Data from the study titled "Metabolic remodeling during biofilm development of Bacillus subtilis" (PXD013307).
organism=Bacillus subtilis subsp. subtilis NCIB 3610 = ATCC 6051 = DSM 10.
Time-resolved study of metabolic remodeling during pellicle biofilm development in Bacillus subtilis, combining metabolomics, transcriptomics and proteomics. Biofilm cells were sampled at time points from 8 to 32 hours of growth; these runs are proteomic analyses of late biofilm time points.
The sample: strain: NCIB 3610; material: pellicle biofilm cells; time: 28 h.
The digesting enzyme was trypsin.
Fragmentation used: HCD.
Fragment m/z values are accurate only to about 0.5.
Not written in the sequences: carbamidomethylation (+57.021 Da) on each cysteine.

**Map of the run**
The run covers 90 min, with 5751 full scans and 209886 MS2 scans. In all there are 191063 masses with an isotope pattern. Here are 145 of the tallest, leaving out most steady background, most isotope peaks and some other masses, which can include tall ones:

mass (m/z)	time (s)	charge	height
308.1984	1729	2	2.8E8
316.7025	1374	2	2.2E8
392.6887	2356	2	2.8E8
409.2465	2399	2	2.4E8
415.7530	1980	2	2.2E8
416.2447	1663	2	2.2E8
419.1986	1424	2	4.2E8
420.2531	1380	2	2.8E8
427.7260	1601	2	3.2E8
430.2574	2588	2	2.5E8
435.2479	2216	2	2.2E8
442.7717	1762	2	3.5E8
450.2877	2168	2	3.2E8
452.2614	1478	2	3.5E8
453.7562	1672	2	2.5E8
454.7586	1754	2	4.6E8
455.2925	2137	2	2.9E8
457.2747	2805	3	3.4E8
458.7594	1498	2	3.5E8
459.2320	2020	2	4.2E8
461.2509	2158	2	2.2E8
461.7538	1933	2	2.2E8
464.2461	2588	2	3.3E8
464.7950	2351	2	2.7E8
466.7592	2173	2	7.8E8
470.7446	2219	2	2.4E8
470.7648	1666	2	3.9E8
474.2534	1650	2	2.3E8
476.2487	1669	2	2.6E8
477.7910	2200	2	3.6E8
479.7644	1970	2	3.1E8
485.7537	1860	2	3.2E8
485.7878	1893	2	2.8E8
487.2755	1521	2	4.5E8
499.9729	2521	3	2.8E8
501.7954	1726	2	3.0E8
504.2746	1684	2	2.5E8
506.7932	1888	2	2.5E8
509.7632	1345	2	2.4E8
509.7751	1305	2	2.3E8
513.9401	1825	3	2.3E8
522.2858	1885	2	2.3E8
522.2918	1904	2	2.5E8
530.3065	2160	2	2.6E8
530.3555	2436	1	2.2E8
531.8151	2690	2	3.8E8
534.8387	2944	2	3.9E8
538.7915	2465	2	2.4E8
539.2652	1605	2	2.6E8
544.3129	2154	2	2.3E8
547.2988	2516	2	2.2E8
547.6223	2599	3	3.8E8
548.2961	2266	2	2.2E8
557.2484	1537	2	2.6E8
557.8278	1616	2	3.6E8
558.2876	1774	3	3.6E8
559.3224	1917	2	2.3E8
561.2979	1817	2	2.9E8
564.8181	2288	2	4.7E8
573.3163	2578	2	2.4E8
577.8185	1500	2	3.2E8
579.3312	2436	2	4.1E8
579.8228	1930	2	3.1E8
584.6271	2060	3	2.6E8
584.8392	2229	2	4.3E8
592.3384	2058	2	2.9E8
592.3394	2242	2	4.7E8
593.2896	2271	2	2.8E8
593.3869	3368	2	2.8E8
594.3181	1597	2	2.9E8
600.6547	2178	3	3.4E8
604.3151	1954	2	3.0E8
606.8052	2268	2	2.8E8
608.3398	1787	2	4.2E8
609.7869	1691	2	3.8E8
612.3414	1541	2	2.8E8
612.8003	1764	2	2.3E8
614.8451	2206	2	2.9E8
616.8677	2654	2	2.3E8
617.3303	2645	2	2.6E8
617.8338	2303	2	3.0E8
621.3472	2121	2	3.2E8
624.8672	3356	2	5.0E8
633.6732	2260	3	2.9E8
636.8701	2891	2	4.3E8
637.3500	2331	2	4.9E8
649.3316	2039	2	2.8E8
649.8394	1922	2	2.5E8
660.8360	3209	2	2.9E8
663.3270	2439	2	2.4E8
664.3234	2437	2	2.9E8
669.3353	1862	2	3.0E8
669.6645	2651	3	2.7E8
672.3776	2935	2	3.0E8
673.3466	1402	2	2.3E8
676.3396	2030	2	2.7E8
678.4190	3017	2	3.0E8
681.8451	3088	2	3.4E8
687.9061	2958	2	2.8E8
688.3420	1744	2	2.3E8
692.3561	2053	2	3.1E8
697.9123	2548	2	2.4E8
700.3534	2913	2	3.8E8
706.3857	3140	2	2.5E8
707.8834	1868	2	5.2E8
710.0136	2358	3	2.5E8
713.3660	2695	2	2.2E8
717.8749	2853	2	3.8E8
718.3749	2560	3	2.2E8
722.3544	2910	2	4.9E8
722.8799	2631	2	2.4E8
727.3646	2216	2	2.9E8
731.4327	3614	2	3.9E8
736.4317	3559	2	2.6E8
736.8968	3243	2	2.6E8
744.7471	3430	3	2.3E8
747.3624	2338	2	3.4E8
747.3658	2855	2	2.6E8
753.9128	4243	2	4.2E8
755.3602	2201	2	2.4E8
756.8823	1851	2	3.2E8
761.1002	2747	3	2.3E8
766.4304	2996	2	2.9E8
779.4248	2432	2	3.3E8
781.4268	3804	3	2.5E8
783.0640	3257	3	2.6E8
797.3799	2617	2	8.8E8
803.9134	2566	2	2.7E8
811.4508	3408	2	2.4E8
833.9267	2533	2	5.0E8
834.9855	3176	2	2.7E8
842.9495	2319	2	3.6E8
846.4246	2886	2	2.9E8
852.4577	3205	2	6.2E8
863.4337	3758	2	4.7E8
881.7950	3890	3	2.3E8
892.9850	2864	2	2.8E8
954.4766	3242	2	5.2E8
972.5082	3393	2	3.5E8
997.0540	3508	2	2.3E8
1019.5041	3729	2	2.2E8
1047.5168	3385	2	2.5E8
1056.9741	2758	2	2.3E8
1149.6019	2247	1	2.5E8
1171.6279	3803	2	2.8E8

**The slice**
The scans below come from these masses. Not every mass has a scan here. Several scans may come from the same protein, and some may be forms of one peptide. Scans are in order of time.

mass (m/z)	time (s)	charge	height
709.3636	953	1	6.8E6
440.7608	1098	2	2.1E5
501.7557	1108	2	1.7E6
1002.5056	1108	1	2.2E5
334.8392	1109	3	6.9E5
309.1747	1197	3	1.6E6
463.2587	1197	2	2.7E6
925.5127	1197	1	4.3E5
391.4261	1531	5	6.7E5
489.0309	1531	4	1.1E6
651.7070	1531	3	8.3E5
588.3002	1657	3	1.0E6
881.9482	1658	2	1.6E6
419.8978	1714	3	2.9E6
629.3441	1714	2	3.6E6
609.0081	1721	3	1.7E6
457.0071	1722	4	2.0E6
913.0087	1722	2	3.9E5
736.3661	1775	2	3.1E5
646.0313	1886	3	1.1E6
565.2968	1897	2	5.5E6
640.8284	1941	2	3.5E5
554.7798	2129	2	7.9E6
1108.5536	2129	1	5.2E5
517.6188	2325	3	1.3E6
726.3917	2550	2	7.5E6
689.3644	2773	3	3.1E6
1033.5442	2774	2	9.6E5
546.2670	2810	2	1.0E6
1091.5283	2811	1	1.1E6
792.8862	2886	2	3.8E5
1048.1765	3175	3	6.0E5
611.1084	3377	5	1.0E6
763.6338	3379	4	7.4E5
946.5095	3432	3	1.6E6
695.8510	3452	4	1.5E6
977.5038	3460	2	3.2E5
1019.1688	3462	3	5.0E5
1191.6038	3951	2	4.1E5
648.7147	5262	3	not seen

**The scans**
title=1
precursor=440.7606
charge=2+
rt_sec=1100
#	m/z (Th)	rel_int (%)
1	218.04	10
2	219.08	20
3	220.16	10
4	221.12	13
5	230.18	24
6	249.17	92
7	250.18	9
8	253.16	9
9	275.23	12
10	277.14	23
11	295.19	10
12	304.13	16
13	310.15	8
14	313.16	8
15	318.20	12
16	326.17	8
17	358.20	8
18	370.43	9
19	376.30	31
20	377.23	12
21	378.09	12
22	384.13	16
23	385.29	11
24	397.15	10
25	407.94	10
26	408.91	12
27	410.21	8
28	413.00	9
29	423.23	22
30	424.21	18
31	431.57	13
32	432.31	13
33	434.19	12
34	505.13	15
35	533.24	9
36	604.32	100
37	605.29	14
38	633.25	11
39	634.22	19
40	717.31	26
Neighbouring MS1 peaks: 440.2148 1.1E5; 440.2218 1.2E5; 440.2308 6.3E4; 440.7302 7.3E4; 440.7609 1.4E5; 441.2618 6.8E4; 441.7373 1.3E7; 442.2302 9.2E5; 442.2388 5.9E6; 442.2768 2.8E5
Assignment: YIVETKK
Certainty: 99%
Peak identities:
249.17 a2
275.23 y2
277.14 b2
358.20 b3-H2O or y3-H2O
376.30 y3 or b3
505.13 y4 or b4
604.32 y5
605.29 y5 13C
717.31 y6 or b6-NH3

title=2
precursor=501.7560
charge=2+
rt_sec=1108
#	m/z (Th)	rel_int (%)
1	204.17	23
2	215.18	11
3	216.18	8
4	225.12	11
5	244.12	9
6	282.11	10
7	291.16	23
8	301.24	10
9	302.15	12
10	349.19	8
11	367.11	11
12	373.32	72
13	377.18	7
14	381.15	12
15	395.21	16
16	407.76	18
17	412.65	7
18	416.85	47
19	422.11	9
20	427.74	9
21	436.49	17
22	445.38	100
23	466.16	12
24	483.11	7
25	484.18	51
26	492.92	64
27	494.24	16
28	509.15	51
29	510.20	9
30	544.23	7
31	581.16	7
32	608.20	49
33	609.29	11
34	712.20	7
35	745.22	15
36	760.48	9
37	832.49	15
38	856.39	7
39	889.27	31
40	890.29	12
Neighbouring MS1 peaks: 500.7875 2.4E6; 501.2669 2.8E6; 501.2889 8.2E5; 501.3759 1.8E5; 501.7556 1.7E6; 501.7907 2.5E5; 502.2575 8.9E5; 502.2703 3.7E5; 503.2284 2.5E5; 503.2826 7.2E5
Assignment: IGSHVSMSGK
Certainty: 99%
Peak identities:
204.17 y2
291.16 y3
367.11 a4
373.32 y7++
377.18 b4-H2O
395.21 b4
416.85 y8++
422.11 y4
445.38 y9++
492.92 prec-H2O++
494.24 b5
509.15 y5
510.20 y5 13C
581.16 b6
608.20 y6
609.29 y6 13C
712.20 b7
745.22 y7
832.49 y8
856.39 b9
889.27 y9
890.29 y9 13C

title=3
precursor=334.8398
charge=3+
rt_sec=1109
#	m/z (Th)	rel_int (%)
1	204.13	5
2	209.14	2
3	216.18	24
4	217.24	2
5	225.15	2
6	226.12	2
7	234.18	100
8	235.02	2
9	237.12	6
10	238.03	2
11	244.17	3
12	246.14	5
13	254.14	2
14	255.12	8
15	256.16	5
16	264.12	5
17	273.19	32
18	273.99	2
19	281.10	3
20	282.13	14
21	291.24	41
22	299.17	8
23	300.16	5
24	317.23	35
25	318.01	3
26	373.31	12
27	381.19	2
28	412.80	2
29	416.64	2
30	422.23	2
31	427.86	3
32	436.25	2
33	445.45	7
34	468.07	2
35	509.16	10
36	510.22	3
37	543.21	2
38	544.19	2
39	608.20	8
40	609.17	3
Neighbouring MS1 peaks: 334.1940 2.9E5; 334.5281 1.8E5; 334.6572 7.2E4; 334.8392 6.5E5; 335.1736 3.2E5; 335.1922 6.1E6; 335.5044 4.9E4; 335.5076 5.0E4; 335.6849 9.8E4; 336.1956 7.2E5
The same neutral mass as scan 2, in a different charge state and at about the same time. The peaks in common include that scan's y2, y4, y5, y6, y7++ and y8++.
Assignment: IGSHVSMSGK
Certainty: 99%
Peak identities:
204.13 y2
255.12 y5++
282.13 b6-H2O++
291.24 y3 or b6++
373.31 y7++
416.64 y8++
422.23 y4
509.16 y5
510.22 y5 13C
608.20 y6
609.17 y6 13C

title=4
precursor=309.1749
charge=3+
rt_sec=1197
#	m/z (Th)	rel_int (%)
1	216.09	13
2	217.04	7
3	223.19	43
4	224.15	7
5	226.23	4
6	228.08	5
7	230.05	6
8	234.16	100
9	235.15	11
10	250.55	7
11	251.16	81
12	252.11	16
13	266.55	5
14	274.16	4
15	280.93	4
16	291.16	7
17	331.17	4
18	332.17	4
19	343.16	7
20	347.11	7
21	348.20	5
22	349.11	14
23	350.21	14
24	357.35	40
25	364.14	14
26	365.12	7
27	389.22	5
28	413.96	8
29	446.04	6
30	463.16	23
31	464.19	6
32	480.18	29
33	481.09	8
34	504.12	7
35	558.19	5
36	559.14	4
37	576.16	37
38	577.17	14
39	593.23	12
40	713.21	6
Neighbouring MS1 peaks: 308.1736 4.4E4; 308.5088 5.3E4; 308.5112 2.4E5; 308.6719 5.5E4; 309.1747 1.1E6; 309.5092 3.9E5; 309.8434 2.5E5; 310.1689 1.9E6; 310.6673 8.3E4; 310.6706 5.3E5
Assignment: VLHINDSK
Certainty: 99%
Peak identities:
216.09 y2-H2O
223.19 b4-H2O++ or y4-H2O++
234.16 y2
331.17 y3-H2O
349.11 y3
357.35 y6++
463.16 y4 or b4
576.16 y5
713.21 y6

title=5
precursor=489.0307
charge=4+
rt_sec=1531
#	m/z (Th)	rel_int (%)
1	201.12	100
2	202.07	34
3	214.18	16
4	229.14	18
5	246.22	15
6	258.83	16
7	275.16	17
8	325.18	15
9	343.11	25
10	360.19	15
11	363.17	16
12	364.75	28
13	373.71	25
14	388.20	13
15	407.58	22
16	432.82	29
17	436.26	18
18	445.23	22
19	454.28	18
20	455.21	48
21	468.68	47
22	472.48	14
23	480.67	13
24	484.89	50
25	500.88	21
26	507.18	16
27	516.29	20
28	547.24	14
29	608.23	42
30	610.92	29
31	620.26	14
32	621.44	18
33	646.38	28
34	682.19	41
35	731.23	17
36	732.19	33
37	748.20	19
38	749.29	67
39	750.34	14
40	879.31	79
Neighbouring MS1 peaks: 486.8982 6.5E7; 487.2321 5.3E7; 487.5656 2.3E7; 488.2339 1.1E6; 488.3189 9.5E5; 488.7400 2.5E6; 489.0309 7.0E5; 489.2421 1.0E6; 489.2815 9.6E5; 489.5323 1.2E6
Assignment: QIVLHPGAHVGAGAEAGIKK
Certainty: 90%
Peak identities:
214.18 a2
258.83 y5++
275.16 y2
388.20 y3
436.26 b4-H2O
445.23 y4
454.28 b4
455.21 y15+++
500.88 y11++ or y16+++
516.29 y5
682.19 y15++

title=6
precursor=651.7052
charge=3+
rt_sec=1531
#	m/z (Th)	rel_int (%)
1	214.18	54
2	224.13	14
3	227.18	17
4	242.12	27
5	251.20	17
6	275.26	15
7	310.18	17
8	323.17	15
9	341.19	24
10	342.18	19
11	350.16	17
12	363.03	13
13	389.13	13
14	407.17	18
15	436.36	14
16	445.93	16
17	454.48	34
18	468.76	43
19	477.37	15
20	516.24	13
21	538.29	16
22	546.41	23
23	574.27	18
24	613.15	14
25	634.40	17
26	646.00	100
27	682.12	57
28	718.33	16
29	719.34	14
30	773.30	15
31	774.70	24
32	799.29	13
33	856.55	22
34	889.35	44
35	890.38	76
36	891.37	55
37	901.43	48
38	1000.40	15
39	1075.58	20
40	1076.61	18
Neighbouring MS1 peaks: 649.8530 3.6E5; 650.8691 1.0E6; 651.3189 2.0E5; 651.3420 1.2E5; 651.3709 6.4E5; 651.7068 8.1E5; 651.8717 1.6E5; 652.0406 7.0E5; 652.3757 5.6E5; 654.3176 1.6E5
The same neutral mass as scan 5, at another charge and at about the same time. Shared peaks include that scan's b4, y2, y5 and y15++.
Assignment: QIVLHPGAHVGAGAEAGIKK
Certainty: 99%
Peak identities:
214.18 a2
224.13 b2-H2O
242.12 b2
275.26 y2
323.17 b3-H2O or y6++
341.19 b3
436.36 b4-H2O
454.48 b4
477.37 b9++
516.24 y5
546.41 b11-H2O++
574.27 b5-NH3
682.12 y15++
773.30 y8
856.55 y18++
901.43 y10
1000.40 y11

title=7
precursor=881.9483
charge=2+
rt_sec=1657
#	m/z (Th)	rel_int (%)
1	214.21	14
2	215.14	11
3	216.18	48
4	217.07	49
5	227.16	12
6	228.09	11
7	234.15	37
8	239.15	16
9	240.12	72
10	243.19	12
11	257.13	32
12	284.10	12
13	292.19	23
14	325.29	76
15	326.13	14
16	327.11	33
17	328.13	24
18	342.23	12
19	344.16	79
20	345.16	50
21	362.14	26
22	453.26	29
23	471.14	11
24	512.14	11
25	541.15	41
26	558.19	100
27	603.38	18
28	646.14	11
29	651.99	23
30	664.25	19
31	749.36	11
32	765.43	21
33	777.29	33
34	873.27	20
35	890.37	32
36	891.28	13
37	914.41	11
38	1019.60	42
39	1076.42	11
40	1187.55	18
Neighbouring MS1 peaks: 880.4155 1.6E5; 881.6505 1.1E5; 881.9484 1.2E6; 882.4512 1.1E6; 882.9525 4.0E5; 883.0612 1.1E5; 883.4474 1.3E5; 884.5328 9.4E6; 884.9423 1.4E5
Assignment: YKKDEILEGEPVQQS
Certainty: 99%
Peak identities:
234.15 y2
292.19 b2
362.14 y3
558.19 y5
603.38 b10++
646.14 b5-H2O
651.99 b11++
664.25 b5
749.36 a6
765.43 b13++
777.29 b6
890.37 b7
891.28 b7 13C
1019.60 b8
1076.42 b9
1187.55 b10-H2O

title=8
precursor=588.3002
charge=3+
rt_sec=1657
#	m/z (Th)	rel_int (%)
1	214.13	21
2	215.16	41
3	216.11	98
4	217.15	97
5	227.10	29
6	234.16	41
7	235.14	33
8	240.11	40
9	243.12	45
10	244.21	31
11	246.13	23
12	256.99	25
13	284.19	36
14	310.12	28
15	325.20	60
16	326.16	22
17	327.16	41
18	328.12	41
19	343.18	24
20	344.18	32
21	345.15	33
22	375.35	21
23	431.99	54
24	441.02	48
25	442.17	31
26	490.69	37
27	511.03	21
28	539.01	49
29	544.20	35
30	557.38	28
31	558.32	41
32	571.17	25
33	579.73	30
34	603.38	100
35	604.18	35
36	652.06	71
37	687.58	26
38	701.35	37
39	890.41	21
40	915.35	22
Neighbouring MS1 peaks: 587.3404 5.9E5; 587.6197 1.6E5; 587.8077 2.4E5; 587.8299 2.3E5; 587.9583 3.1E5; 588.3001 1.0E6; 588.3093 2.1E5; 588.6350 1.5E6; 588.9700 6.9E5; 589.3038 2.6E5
Same neutral mass as scan 7, in a different charge state and at about the same time. Recurring here: scan 7's b7, b10++, b11++, y2 and y5.
Assignment: YKKDEILEGEPVQQS
Certainty: 90%
Peak identities:
234.16 y2
539.01 b9++
558.32 y5
603.38 b10++
652.06 b11++
687.58 y6
701.35 b12++
890.41 b7

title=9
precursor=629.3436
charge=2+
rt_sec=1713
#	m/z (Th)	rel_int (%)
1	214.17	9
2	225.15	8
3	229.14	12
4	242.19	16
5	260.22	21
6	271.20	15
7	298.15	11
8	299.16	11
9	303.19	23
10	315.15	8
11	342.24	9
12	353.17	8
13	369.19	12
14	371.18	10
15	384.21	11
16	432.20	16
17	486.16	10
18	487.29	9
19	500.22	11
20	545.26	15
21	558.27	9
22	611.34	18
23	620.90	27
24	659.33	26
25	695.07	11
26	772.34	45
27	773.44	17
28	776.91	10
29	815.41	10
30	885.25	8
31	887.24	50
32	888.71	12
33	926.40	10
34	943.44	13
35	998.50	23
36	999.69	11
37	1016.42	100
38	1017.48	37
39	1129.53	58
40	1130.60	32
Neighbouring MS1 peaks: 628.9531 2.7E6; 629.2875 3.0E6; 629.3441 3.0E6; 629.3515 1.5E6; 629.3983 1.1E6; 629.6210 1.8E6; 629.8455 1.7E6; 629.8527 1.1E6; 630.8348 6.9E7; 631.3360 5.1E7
Assignment: KIEDLNIEAGR
Certainty: 99%
Peak identities:
214.17 a2
225.15 b2-NH3
242.19 b2
303.19 y3
353.17 b3-H2O
371.18 b3
432.20 y4
486.16 b4
545.26 y5
659.33 y6
772.34 y7
773.44 y7 13C
887.24 y8
998.50 y9-H2O or a9
1016.42 y9
1017.48 y9 13C
1129.53 y10
1130.60 y10 13C

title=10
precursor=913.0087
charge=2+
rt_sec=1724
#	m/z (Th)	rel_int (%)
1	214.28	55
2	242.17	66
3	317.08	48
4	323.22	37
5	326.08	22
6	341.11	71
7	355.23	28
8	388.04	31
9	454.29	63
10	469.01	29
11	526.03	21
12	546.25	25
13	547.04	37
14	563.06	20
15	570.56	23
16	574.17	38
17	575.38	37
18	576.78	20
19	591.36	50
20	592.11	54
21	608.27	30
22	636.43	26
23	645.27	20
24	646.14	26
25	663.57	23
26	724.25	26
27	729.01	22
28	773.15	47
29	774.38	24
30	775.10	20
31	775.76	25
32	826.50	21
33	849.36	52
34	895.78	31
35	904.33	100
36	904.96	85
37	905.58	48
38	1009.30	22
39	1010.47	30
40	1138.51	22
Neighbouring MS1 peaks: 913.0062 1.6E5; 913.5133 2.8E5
Compared with scan 5, this peptide measures about 128.09 Da lighter. Shared peaks include scan 5's b4. Shifted by that mass: that scan's y4 to 317.08 (y3 here), y5 to 388.04 (y4 here).
Assignment: QIVLHPGAHVGAGAEAGIK
Certainty: 99%
Peak identities:
214.28 a2
242.17 b2 or y2-H2O
317.08 y3
323.22 b3-H2O
341.11 b3
388.04 y4
454.29 b4
574.17 b5-NH3
591.36 b5
645.27 y7
773.15 y9
849.36 y18++
904.33 prec-H2O++
1009.30 y11

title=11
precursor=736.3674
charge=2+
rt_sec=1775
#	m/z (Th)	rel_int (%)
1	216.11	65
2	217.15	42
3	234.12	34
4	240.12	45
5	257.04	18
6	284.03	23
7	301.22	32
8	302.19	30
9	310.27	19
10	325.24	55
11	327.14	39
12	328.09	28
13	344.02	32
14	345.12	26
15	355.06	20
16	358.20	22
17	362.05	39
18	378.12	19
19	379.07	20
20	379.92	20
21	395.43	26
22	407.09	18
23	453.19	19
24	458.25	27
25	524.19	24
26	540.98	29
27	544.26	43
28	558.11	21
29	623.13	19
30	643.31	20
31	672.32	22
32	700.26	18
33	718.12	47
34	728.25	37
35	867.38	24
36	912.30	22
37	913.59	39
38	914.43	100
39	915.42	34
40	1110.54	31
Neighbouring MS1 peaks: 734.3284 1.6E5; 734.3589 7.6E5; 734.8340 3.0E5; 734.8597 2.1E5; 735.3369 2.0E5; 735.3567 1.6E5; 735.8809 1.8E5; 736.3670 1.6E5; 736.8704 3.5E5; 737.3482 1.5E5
Assignment: KDEILEGEPVQQS
Certainty: 90%
Peak identities:
216.11 a2
234.12 y2
355.06 b3-H2O
362.05 y3
458.25 a4
914.43 b8
915.42 b8 13C
1110.54 b10

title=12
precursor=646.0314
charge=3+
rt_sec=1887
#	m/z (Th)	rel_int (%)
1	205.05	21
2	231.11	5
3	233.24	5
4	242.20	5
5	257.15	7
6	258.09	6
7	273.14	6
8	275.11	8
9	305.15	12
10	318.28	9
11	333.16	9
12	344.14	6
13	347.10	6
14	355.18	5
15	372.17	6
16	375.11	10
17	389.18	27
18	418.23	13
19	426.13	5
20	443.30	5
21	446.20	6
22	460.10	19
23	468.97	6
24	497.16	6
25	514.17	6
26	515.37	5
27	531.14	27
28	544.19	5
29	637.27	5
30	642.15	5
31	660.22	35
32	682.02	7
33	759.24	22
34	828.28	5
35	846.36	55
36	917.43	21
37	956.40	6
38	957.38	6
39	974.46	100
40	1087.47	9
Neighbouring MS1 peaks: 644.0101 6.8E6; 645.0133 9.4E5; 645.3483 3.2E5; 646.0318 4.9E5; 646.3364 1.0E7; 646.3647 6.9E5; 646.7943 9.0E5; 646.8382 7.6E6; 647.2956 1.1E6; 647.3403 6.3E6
Assignment: (pyro)-QIVLHPGAHVGAGAEAGIKK
Certainty: 60%
Peak identities:
257.15 y2-H2O
275.11 y2
682.02 y15++

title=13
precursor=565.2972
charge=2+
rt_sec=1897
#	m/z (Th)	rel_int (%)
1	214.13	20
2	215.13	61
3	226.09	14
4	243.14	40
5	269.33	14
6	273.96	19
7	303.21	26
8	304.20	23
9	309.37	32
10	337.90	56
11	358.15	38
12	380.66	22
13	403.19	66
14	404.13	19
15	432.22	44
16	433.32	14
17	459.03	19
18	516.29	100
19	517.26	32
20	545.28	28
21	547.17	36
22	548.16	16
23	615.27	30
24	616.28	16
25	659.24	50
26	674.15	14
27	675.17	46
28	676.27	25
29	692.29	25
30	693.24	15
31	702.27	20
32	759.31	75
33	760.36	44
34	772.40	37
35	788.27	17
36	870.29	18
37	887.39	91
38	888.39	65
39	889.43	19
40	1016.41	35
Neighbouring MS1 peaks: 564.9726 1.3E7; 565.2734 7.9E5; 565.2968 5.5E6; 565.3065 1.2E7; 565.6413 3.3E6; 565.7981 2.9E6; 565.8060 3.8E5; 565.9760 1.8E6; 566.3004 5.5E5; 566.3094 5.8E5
Against scan 9, the neutral mass is about 128.09 Da lighter. The peaks in common include scan 9's y3, y4, y5, y6, y7, y8 and y9. Moved by the same mass: that scan's b3 to 243.14 (b2 here), b4 to 358.15 (b3 here).
Assignment: IEDLNIEAGR
Certainty: 99%
Peak identities:
214.13 y2-H2O
215.13 a2
226.09 b2-NH3
243.14 b2
303.21 y3
358.15 b3
432.22 y4
433.32 y4 13C
545.28 y5
659.24 y6
772.40 y7
887.39 y8
888.39 y8 13C
1016.41 y9

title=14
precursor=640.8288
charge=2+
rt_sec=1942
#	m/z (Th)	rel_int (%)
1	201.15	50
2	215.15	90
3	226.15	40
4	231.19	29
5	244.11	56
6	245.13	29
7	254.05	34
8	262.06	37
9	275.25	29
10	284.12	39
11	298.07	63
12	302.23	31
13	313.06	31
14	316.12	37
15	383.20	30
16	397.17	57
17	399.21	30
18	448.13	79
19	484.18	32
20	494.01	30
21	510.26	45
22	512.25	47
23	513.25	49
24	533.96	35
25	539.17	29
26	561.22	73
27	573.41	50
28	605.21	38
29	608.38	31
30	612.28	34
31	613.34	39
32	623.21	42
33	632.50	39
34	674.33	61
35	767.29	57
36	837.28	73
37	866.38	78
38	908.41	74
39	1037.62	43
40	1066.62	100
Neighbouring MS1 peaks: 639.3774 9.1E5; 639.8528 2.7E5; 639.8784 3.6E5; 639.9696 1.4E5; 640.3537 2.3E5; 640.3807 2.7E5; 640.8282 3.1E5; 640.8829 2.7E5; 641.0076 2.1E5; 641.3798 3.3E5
Assignment: AATEAYLIGESR
Certainty: 99%
Peak identities:
244.11 b3
262.06 y2
448.13 y4
561.22 y5
605.21 y11++
674.33 y6
837.28 y7
908.41 y8
1037.62 y9

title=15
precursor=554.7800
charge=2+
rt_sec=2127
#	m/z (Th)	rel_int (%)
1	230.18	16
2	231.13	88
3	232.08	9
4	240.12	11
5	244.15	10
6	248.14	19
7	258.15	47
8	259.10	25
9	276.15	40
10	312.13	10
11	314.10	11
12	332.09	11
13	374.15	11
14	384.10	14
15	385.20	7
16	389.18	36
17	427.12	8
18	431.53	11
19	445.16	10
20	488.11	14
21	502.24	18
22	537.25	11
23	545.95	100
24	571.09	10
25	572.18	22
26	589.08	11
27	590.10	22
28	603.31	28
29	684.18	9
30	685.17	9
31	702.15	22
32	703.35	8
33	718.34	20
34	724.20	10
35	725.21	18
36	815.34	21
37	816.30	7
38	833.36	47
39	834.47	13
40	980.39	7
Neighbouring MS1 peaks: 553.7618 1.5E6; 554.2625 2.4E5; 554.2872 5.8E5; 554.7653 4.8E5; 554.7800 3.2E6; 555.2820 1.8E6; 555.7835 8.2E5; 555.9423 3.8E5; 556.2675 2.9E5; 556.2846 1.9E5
Assignment: QFDDTLLEK
Certainty: 99%
Peak identities:
248.14 a2
258.15 b2-H2O
276.15 y2
374.15 b3-NH3
389.18 y3
488.11 b4-H2O
502.24 y4
545.95 prec-H2O++
589.08 b5-H2O
590.10 b5-NH3
603.31 y5
718.34 y6
815.34 b7-H2O or y7-H2O
833.36 y7
834.47 y7 13C
980.39 y8

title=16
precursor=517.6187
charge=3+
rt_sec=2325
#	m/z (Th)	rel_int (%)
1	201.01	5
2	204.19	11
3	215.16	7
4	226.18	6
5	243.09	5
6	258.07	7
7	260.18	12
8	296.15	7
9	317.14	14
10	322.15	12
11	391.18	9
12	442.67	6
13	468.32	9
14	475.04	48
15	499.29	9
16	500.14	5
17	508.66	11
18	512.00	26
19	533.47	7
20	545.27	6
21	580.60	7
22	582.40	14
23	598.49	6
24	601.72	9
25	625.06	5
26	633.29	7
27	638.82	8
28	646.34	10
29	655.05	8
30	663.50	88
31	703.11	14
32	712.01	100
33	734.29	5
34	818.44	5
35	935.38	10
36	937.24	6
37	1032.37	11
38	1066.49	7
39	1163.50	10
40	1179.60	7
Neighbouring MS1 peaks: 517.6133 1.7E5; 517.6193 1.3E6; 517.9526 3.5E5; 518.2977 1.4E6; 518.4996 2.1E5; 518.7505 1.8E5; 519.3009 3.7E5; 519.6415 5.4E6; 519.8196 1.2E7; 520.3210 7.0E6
Assignment: KPPYRFEIEMLK
Certainty: 99%
Peak identities:
226.18 b2
243.09 y2-NH3
260.18 y2
317.14 y5++
322.15 b5++
391.18 y3
442.67 y10+++
468.32 b4-H2O
475.04 y11+++
512.00 prec-H2O+++
533.47 y8++
633.29 y5
646.34 b10++
663.50 y10++
703.11 b11++ or y11-H2O++
712.01 y11++

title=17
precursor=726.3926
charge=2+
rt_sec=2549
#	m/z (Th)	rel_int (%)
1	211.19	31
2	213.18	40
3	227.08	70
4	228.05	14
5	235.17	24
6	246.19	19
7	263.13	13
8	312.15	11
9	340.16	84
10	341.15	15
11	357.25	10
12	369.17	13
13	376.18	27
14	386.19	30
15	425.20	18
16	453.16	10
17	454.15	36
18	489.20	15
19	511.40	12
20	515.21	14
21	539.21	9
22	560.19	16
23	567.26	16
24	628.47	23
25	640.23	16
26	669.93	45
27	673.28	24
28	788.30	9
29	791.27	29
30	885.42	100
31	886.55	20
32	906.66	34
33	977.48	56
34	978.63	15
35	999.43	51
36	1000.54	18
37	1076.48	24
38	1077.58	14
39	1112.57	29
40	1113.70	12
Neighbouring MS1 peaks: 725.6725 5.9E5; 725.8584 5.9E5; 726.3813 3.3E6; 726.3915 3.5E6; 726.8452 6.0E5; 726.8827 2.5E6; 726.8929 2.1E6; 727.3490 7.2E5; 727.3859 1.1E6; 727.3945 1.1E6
Assignment: LPEINPDLANEVK
Certainty: 99%
Peak identities:
211.19 b2
246.19 y2
312.15 a3
340.16 b3
357.25 y3-H2O
425.20 a4
453.16 b4
489.20 y4
539.21 a5
560.19 y5
567.26 b5
669.93 y12++
673.28 y6
788.30 y7
885.42 y8
886.55 y8 13C
999.43 y9
1000.54 y9 13C
1112.57 y10
1113.70 y10 13C

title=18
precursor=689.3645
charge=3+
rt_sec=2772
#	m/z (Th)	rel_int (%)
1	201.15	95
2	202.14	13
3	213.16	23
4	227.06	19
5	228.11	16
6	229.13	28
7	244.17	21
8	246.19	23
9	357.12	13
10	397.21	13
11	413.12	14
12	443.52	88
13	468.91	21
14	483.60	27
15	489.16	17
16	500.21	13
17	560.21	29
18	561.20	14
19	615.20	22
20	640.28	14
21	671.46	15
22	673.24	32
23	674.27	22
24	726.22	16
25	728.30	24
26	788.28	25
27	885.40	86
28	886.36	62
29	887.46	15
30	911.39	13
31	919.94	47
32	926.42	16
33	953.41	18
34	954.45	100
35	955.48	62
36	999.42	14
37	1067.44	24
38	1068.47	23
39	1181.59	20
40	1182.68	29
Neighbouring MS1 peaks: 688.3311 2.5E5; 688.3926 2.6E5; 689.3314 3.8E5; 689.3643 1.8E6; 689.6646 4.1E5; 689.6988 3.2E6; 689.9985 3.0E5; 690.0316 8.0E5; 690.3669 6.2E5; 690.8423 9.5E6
Relative to scan 17, this peptide measures about 614.30 Da heavier. Shared peaks include that scan's y2, y4, y5, y6, y7, y8 and y9. Moved by the same mass: that scan's b3 to 954.45 (b8 here), b4 to 1067.44 (b9 here), b5 to 1181.59 (b10 here).
Assignment: DLTERLPEINPDLANEVK
Certainty: 99%
Peak identities:
201.15 a2
229.13 b2
246.19 y2
357.12 y3-H2O
413.12 b7++
443.52 y8++
489.16 y4
500.21 y9++
560.21 y5
561.20 y5 13C
615.20 b5
640.28 b11++
673.24 y6
726.22 y13++
728.30 b6
788.28 y7
885.40 y8
886.36 y8 13C
911.39 b16++
919.94 y16++
926.42 a8
954.45 b8
955.48 b8 13C
999.42 y9
1067.44 b9
1181.59 b10

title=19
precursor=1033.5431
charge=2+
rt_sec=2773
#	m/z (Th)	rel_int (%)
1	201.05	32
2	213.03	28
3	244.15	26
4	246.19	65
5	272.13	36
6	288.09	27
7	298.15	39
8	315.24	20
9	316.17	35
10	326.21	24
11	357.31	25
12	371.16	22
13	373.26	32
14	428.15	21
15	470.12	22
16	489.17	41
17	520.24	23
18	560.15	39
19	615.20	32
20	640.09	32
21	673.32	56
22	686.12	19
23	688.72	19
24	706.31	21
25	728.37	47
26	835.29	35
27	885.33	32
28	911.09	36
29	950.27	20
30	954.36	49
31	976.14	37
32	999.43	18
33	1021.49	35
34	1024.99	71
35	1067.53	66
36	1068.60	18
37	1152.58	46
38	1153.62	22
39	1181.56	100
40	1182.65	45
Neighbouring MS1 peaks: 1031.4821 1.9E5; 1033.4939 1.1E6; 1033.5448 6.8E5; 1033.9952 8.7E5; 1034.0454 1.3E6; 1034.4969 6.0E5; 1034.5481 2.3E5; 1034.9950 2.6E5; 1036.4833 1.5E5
The same neutral mass as scan 18, in a different charge state and at about the same time. The peaks in common include scan 18's b10, b16++, y2, y4, y5, y6, y8 and y9.
Assignment: DLTERLPEINPDLANEVK
Certainty: 99%
Peak identities:
201.05 a2
246.19 y2
489.17 y4
560.15 y5
615.20 b5
673.32 y6
728.37 b6
885.33 y8
911.09 b16++
954.36 b8
976.14 y17++
999.43 y9
1067.53 b9
1068.60 b9 13C
1181.56 b10
1182.65 b10 13C

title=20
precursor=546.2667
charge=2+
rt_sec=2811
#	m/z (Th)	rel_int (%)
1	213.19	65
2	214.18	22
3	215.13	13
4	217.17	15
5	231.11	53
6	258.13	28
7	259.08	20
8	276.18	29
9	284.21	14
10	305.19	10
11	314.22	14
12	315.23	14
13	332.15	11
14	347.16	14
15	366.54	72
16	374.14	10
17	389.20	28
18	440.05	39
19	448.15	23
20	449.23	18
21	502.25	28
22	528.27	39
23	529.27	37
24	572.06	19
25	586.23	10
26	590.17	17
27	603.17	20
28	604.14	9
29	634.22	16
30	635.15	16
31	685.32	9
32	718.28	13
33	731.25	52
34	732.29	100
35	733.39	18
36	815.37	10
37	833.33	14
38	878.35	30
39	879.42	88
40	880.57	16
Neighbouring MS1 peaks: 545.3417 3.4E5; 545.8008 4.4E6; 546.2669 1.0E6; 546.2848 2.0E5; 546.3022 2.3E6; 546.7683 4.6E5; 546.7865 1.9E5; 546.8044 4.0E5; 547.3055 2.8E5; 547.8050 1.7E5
Relative to scan 15, this peptide measures about 17.03 Da lighter. Shared peaks include scan 15's y2, y3, y4, y6 and y7.
Assignment: (pyro)-QFDDTLLEK
Certainty: 99%
Peak identities:
231.11 a2
258.13 y2-H2O
276.18 y2
374.14 b3
389.20 y3
502.25 y4
590.17 b5
685.32 b6-H2O
718.28 y6
815.37 y7-H2O
833.33 y7

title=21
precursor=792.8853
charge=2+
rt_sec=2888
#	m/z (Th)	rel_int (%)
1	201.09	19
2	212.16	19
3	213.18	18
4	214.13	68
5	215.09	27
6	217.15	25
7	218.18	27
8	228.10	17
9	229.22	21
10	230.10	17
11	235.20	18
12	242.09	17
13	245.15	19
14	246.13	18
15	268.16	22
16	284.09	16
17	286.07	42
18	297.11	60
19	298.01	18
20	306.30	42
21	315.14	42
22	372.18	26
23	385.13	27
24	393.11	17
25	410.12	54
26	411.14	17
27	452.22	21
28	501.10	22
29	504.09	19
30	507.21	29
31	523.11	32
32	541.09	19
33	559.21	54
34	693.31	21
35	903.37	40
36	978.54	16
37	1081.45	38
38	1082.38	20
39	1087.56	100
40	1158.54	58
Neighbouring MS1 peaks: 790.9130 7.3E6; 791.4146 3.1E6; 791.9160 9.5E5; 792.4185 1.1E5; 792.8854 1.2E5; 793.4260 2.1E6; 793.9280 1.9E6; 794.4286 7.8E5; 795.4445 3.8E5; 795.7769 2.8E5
Assignment: DSTVTPFYDPMIAK
Certainty: 60%
Peak identities:
201.09 y2-NH3
218.18 y2
286.07 b3-H2O
385.13 b4-H2O
504.09 b5
541.09 y9++ or y5-H2O
559.21 y5
1081.45 y9
1082.38 y9 13C

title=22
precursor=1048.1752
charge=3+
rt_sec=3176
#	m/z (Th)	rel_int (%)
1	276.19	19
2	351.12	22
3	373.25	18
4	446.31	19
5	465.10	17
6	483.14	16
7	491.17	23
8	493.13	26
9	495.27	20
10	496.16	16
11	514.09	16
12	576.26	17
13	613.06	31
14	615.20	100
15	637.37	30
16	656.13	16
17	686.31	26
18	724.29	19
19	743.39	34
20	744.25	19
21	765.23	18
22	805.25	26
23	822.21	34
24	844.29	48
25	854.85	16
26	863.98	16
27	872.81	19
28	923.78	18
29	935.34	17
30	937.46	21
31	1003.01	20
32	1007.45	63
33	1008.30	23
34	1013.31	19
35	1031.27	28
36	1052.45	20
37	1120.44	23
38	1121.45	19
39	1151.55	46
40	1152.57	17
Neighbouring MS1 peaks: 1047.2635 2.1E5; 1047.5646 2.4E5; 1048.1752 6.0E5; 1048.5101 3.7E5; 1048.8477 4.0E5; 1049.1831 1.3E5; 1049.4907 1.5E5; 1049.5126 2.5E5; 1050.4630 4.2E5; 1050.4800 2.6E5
Assignment: HMLLAASQEAVSYGANTFMIYTGAPQNTR
Certainty: 99%
Peak identities:
276.19 y2
491.17 b9++
495.27 b4
576.26 b11++
615.20 y5
637.37 b6
686.31 y6
724.29 b7
743.39 y7
744.25 y7 13C
765.23 b15++
822.21 b16++
844.29 y8
863.98 b17-H2O++
872.81 b17++
937.46 b18-H2O++
1003.01 b19-H2O++
1007.45 y9
1008.30 y9 13C
1052.45 b10
1120.44 y10
1121.45 y10 13C
1151.55 b11
1152.57 b11 13C

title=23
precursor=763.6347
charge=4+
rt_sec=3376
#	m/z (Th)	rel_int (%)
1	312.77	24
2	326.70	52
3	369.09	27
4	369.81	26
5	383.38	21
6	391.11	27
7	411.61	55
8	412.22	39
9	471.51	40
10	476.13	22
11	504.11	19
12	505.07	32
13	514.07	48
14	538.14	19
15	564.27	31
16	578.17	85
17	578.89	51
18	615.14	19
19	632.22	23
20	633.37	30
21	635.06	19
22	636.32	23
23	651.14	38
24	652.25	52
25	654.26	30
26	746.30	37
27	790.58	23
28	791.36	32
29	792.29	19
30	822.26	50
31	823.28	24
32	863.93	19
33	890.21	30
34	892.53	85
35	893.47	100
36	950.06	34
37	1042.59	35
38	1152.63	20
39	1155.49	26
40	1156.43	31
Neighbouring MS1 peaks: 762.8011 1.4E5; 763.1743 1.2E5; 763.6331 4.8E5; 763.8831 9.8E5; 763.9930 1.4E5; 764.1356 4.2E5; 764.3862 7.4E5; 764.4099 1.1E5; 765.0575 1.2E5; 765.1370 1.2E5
Assignment: DRHENIGFGEIGFDALQYVVHHEQLK
Certainty: 99%
Peak identities:
326.70 b5++
383.38 b6++
391.11 b3-H2O
411.61 b7++
538.14 b4
578.17 b10++
635.06 b11++ or b5-NH3
636.32 y5-H2O
652.25 b5
654.26 y5
790.58 y13++
791.36 y6
792.29 y6 13C
822.26 b7
823.28 b7 13C
863.93 y14++
892.53 y15++
1152.63 y9
1155.49 b10

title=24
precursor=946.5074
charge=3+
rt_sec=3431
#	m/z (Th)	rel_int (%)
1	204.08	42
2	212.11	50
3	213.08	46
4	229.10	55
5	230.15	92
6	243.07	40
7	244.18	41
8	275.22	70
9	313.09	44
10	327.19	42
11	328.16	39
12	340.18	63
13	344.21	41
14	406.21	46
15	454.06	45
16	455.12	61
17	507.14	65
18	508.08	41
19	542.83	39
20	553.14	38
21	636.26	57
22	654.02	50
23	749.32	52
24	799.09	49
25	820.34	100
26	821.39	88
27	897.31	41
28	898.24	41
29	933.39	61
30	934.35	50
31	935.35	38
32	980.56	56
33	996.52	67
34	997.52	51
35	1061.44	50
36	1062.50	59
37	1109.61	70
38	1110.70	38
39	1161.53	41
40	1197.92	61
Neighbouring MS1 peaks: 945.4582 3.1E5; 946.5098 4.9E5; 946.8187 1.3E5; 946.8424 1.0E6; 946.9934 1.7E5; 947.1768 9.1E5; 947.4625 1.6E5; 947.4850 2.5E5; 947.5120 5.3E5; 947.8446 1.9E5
Assignment: KIIEGLNEVIDPNQNVQIALETMAGK
Certainty: 99%
Peak identities:
204.08 y2
275.22 y3
327.19 a3
406.21 y4
507.14 y5
636.26 y6
749.32 y7
820.34 y8
897.31 b8
933.39 y9
996.52 b9
997.52 b9 13C
1061.44 y10
1109.61 b10
1110.70 b10 13C

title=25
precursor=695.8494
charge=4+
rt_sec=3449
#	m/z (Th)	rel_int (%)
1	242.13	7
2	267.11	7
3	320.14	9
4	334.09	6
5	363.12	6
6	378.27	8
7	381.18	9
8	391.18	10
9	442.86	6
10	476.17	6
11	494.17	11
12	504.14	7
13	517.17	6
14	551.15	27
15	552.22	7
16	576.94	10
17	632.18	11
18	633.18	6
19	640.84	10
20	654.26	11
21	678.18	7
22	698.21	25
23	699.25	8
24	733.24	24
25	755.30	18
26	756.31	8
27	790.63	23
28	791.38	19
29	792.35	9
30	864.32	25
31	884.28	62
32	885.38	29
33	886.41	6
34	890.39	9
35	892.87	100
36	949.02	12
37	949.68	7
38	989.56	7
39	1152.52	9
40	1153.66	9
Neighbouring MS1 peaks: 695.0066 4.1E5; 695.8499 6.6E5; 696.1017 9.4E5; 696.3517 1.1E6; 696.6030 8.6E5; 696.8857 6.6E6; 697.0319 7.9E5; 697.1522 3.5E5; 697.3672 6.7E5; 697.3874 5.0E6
Against scan 23, the neutral mass is about 271.14 Da lighter. The peaks in common include scan 23's y5, y9, y13++, y14++ and y15++. Moved by the same mass, divided by the ion's charge: that scan's b4 to 267.11 (b2 here), b5 to 381.18 (b3 here), b7 to 551.15 (b5 here), b10 to 884.28 (b8 here), b10++ to 442.86 (b8++ here).
Assignment: HENIGFGEIGFDALQYVVHHEQLK
Certainty: 99%
Peak identities:
242.13 y2-H2O
267.11 b2
363.12 b3-H2O
378.27 b7++
381.18 b3
442.86 b8++
476.17 b4-H2O
494.17 b4
517.17 y4
551.15 b5
552.22 b5 13C
576.94 y9++
640.84 y10++
654.26 y5
698.21 b6
699.25 b6 13C
733.24 y12++
755.30 b7
756.31 b7 13C
790.63 y13++
864.32 y14++
884.28 b8
885.38 b8 13C
890.39 y7
892.87 y15++
949.02 y16++
989.56 y8
1152.52 y9

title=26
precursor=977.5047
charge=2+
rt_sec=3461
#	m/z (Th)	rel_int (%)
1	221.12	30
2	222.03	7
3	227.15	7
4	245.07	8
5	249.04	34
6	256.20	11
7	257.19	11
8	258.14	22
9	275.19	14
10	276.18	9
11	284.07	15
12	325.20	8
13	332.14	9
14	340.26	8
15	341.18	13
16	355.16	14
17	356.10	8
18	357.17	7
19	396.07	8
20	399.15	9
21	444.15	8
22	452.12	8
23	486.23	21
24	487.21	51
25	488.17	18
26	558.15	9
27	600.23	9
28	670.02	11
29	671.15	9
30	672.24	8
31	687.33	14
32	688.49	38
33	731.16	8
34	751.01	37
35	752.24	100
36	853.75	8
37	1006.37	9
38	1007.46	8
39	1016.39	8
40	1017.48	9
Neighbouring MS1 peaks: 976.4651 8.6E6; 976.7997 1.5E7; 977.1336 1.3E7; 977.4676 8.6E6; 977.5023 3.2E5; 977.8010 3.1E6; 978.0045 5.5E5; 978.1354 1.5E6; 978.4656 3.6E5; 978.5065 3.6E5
Assignment: TFFPSPGTITAFSLPDQK
Certainty: 90%
Peak identities:
221.12 a2
249.04 b2
258.14 y2-NH3
275.19 y2
396.07 b3
487.21 y4
488.17 y4 13C
600.23 y5
687.33 y6
1006.37 y9

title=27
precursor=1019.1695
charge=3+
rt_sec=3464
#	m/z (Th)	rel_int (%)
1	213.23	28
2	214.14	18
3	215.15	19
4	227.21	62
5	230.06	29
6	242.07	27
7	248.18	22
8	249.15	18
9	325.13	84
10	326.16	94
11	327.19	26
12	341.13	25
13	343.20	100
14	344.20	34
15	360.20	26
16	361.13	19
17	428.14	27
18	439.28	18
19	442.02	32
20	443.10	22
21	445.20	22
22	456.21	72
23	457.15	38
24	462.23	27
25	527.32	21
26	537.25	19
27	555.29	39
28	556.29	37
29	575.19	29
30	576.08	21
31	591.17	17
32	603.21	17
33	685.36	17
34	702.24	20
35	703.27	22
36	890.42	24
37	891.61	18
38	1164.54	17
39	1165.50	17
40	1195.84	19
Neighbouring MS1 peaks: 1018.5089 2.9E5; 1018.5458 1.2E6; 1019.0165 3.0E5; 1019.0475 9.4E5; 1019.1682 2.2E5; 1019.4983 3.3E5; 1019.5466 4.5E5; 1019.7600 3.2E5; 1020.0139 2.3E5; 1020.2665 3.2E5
Assignment: unassigned

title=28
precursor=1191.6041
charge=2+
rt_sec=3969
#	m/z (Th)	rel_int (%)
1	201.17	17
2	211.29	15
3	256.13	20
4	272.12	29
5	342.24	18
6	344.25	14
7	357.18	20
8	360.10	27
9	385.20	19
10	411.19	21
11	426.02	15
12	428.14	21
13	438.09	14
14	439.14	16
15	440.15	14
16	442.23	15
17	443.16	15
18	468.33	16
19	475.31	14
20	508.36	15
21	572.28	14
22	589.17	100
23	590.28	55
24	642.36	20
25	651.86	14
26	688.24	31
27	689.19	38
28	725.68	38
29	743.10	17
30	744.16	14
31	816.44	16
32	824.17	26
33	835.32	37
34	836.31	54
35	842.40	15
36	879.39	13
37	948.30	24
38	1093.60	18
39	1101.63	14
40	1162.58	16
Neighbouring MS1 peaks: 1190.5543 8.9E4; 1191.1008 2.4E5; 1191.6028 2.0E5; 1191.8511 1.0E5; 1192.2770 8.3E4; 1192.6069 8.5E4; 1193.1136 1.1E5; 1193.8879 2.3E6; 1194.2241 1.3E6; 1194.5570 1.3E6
Assignment: unknown

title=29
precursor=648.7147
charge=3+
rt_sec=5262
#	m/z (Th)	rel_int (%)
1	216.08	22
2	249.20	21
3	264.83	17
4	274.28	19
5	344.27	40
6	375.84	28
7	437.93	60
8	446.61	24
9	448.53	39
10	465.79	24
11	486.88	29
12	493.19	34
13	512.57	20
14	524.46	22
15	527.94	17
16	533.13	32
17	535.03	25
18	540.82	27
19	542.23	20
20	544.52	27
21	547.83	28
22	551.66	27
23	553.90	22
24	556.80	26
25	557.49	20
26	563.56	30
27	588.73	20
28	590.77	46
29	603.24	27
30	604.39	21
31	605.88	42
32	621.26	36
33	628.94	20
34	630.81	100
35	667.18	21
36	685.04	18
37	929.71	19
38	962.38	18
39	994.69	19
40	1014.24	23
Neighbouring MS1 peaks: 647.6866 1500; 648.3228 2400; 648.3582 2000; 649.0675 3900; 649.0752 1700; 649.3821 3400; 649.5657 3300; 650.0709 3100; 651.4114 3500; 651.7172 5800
Assignment: unidentified

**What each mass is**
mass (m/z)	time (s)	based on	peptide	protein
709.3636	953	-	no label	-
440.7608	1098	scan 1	YIVETKK	spoIIID
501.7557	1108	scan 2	IGSHVSMSGK	nfo
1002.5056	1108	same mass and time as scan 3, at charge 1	IGSHVSMSGK	nfo
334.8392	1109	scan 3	IGSHVSMSGK	nfo
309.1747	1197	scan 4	VLHINDSK	nfo
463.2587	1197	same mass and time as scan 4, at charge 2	VLHINDSK	nfo
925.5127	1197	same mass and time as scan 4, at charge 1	VLHINDSK	nfo
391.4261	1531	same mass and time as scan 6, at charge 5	QIVLHPGAHVGAGAEAGIKK	nfo
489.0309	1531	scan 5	QIVLHPGAHVGAGAEAGIKK	nfo
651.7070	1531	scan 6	QIVLHPGAHVGAGAEAGIKK	nfo
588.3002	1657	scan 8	YKKDEILEGEPVQQS	spoIIID
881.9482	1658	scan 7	YKKDEILEGEPVQQS	spoIIID
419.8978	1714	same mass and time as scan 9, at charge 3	KIEDLNIEAGR	nfo
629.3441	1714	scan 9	KIEDLNIEAGR	nfo
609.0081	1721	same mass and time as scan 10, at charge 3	QIVLHPGAHVGAGAEAGIK	nfo
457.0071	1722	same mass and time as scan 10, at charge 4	QIVLHPGAHVGAGAEAGIK	nfo
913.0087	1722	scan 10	QIVLHPGAHVGAGAEAGIK	nfo
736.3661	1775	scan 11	KDEILEGEPVQQS	spoIIID
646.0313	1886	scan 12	(pyro)-QIVLHPGAHVGAGAEAGIKK (uncertain)	nfo, if the peptide is right
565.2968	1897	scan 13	IEDLNIEAGR	nfo
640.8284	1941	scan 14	AATEAYLIGESR	accC2
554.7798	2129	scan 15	QFDDTLLEK	nfo
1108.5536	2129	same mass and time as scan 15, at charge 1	QFDDTLLEK	nfo
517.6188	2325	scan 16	KPPYRFEIEMLK	nfo
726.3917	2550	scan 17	LPEINPDLANEVK	spoIIID
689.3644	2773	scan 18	DLTERLPEINPDLANEVK	spoIIID
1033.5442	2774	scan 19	DLTERLPEINPDLANEVK	spoIIID
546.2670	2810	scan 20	(pyro)-QFDDTLLEK	nfo
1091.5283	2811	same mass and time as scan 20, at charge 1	(pyro)-QFDDTLLEK	nfo
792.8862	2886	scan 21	DSTVTPFYDPMIAK (uncertain)	accC2, if the peptide is right
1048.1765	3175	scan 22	HMLLAASQEAVSYGANTFMIYTGAPQNTR	nfo
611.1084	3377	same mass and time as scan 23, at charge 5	DRHENIGFGEIGFDALQYVVHHEQLK	nfo
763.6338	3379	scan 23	DRHENIGFGEIGFDALQYVVHHEQLK	nfo
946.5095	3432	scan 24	KIIEGLNEVIDPNQNVQIALETMAGK	nfo
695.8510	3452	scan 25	HENIGFGEIGFDALQYVVHHEQLK	nfo
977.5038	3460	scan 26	TFFPSPGTITAFSLPDQK	accC2
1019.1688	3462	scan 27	no label	-
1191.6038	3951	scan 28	no label	-
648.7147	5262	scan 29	no label	-

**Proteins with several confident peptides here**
- Scans 1, 7, 8, 11, 17, 18 and 19: 5 peptides of Stage III sporulation protein D (spoIIID, P15281). These scans cover residues 15-21, 40-57 and 79-93 of its 93 residues.
- Scans 2, 3, 4, 5, 6, 9, 10, 13, 15, 16, 20, 22, 23, 24 and 25: 12 peptides of Probable endonuclease 4 (nfo, P54476). These scans cover residues 4-42, 45-55, 106-150, 212-219, 227-252, 271-282 and 285-293 of its 297 residues. Scan 12 may belong here too.
- Scans 14 and 26: 2 peptides of Biotin carboxylase 2 (accC2, O34544). These scans cover residues 44-55 and 346-363 of its 444 residues. Scan 21 may belong here too.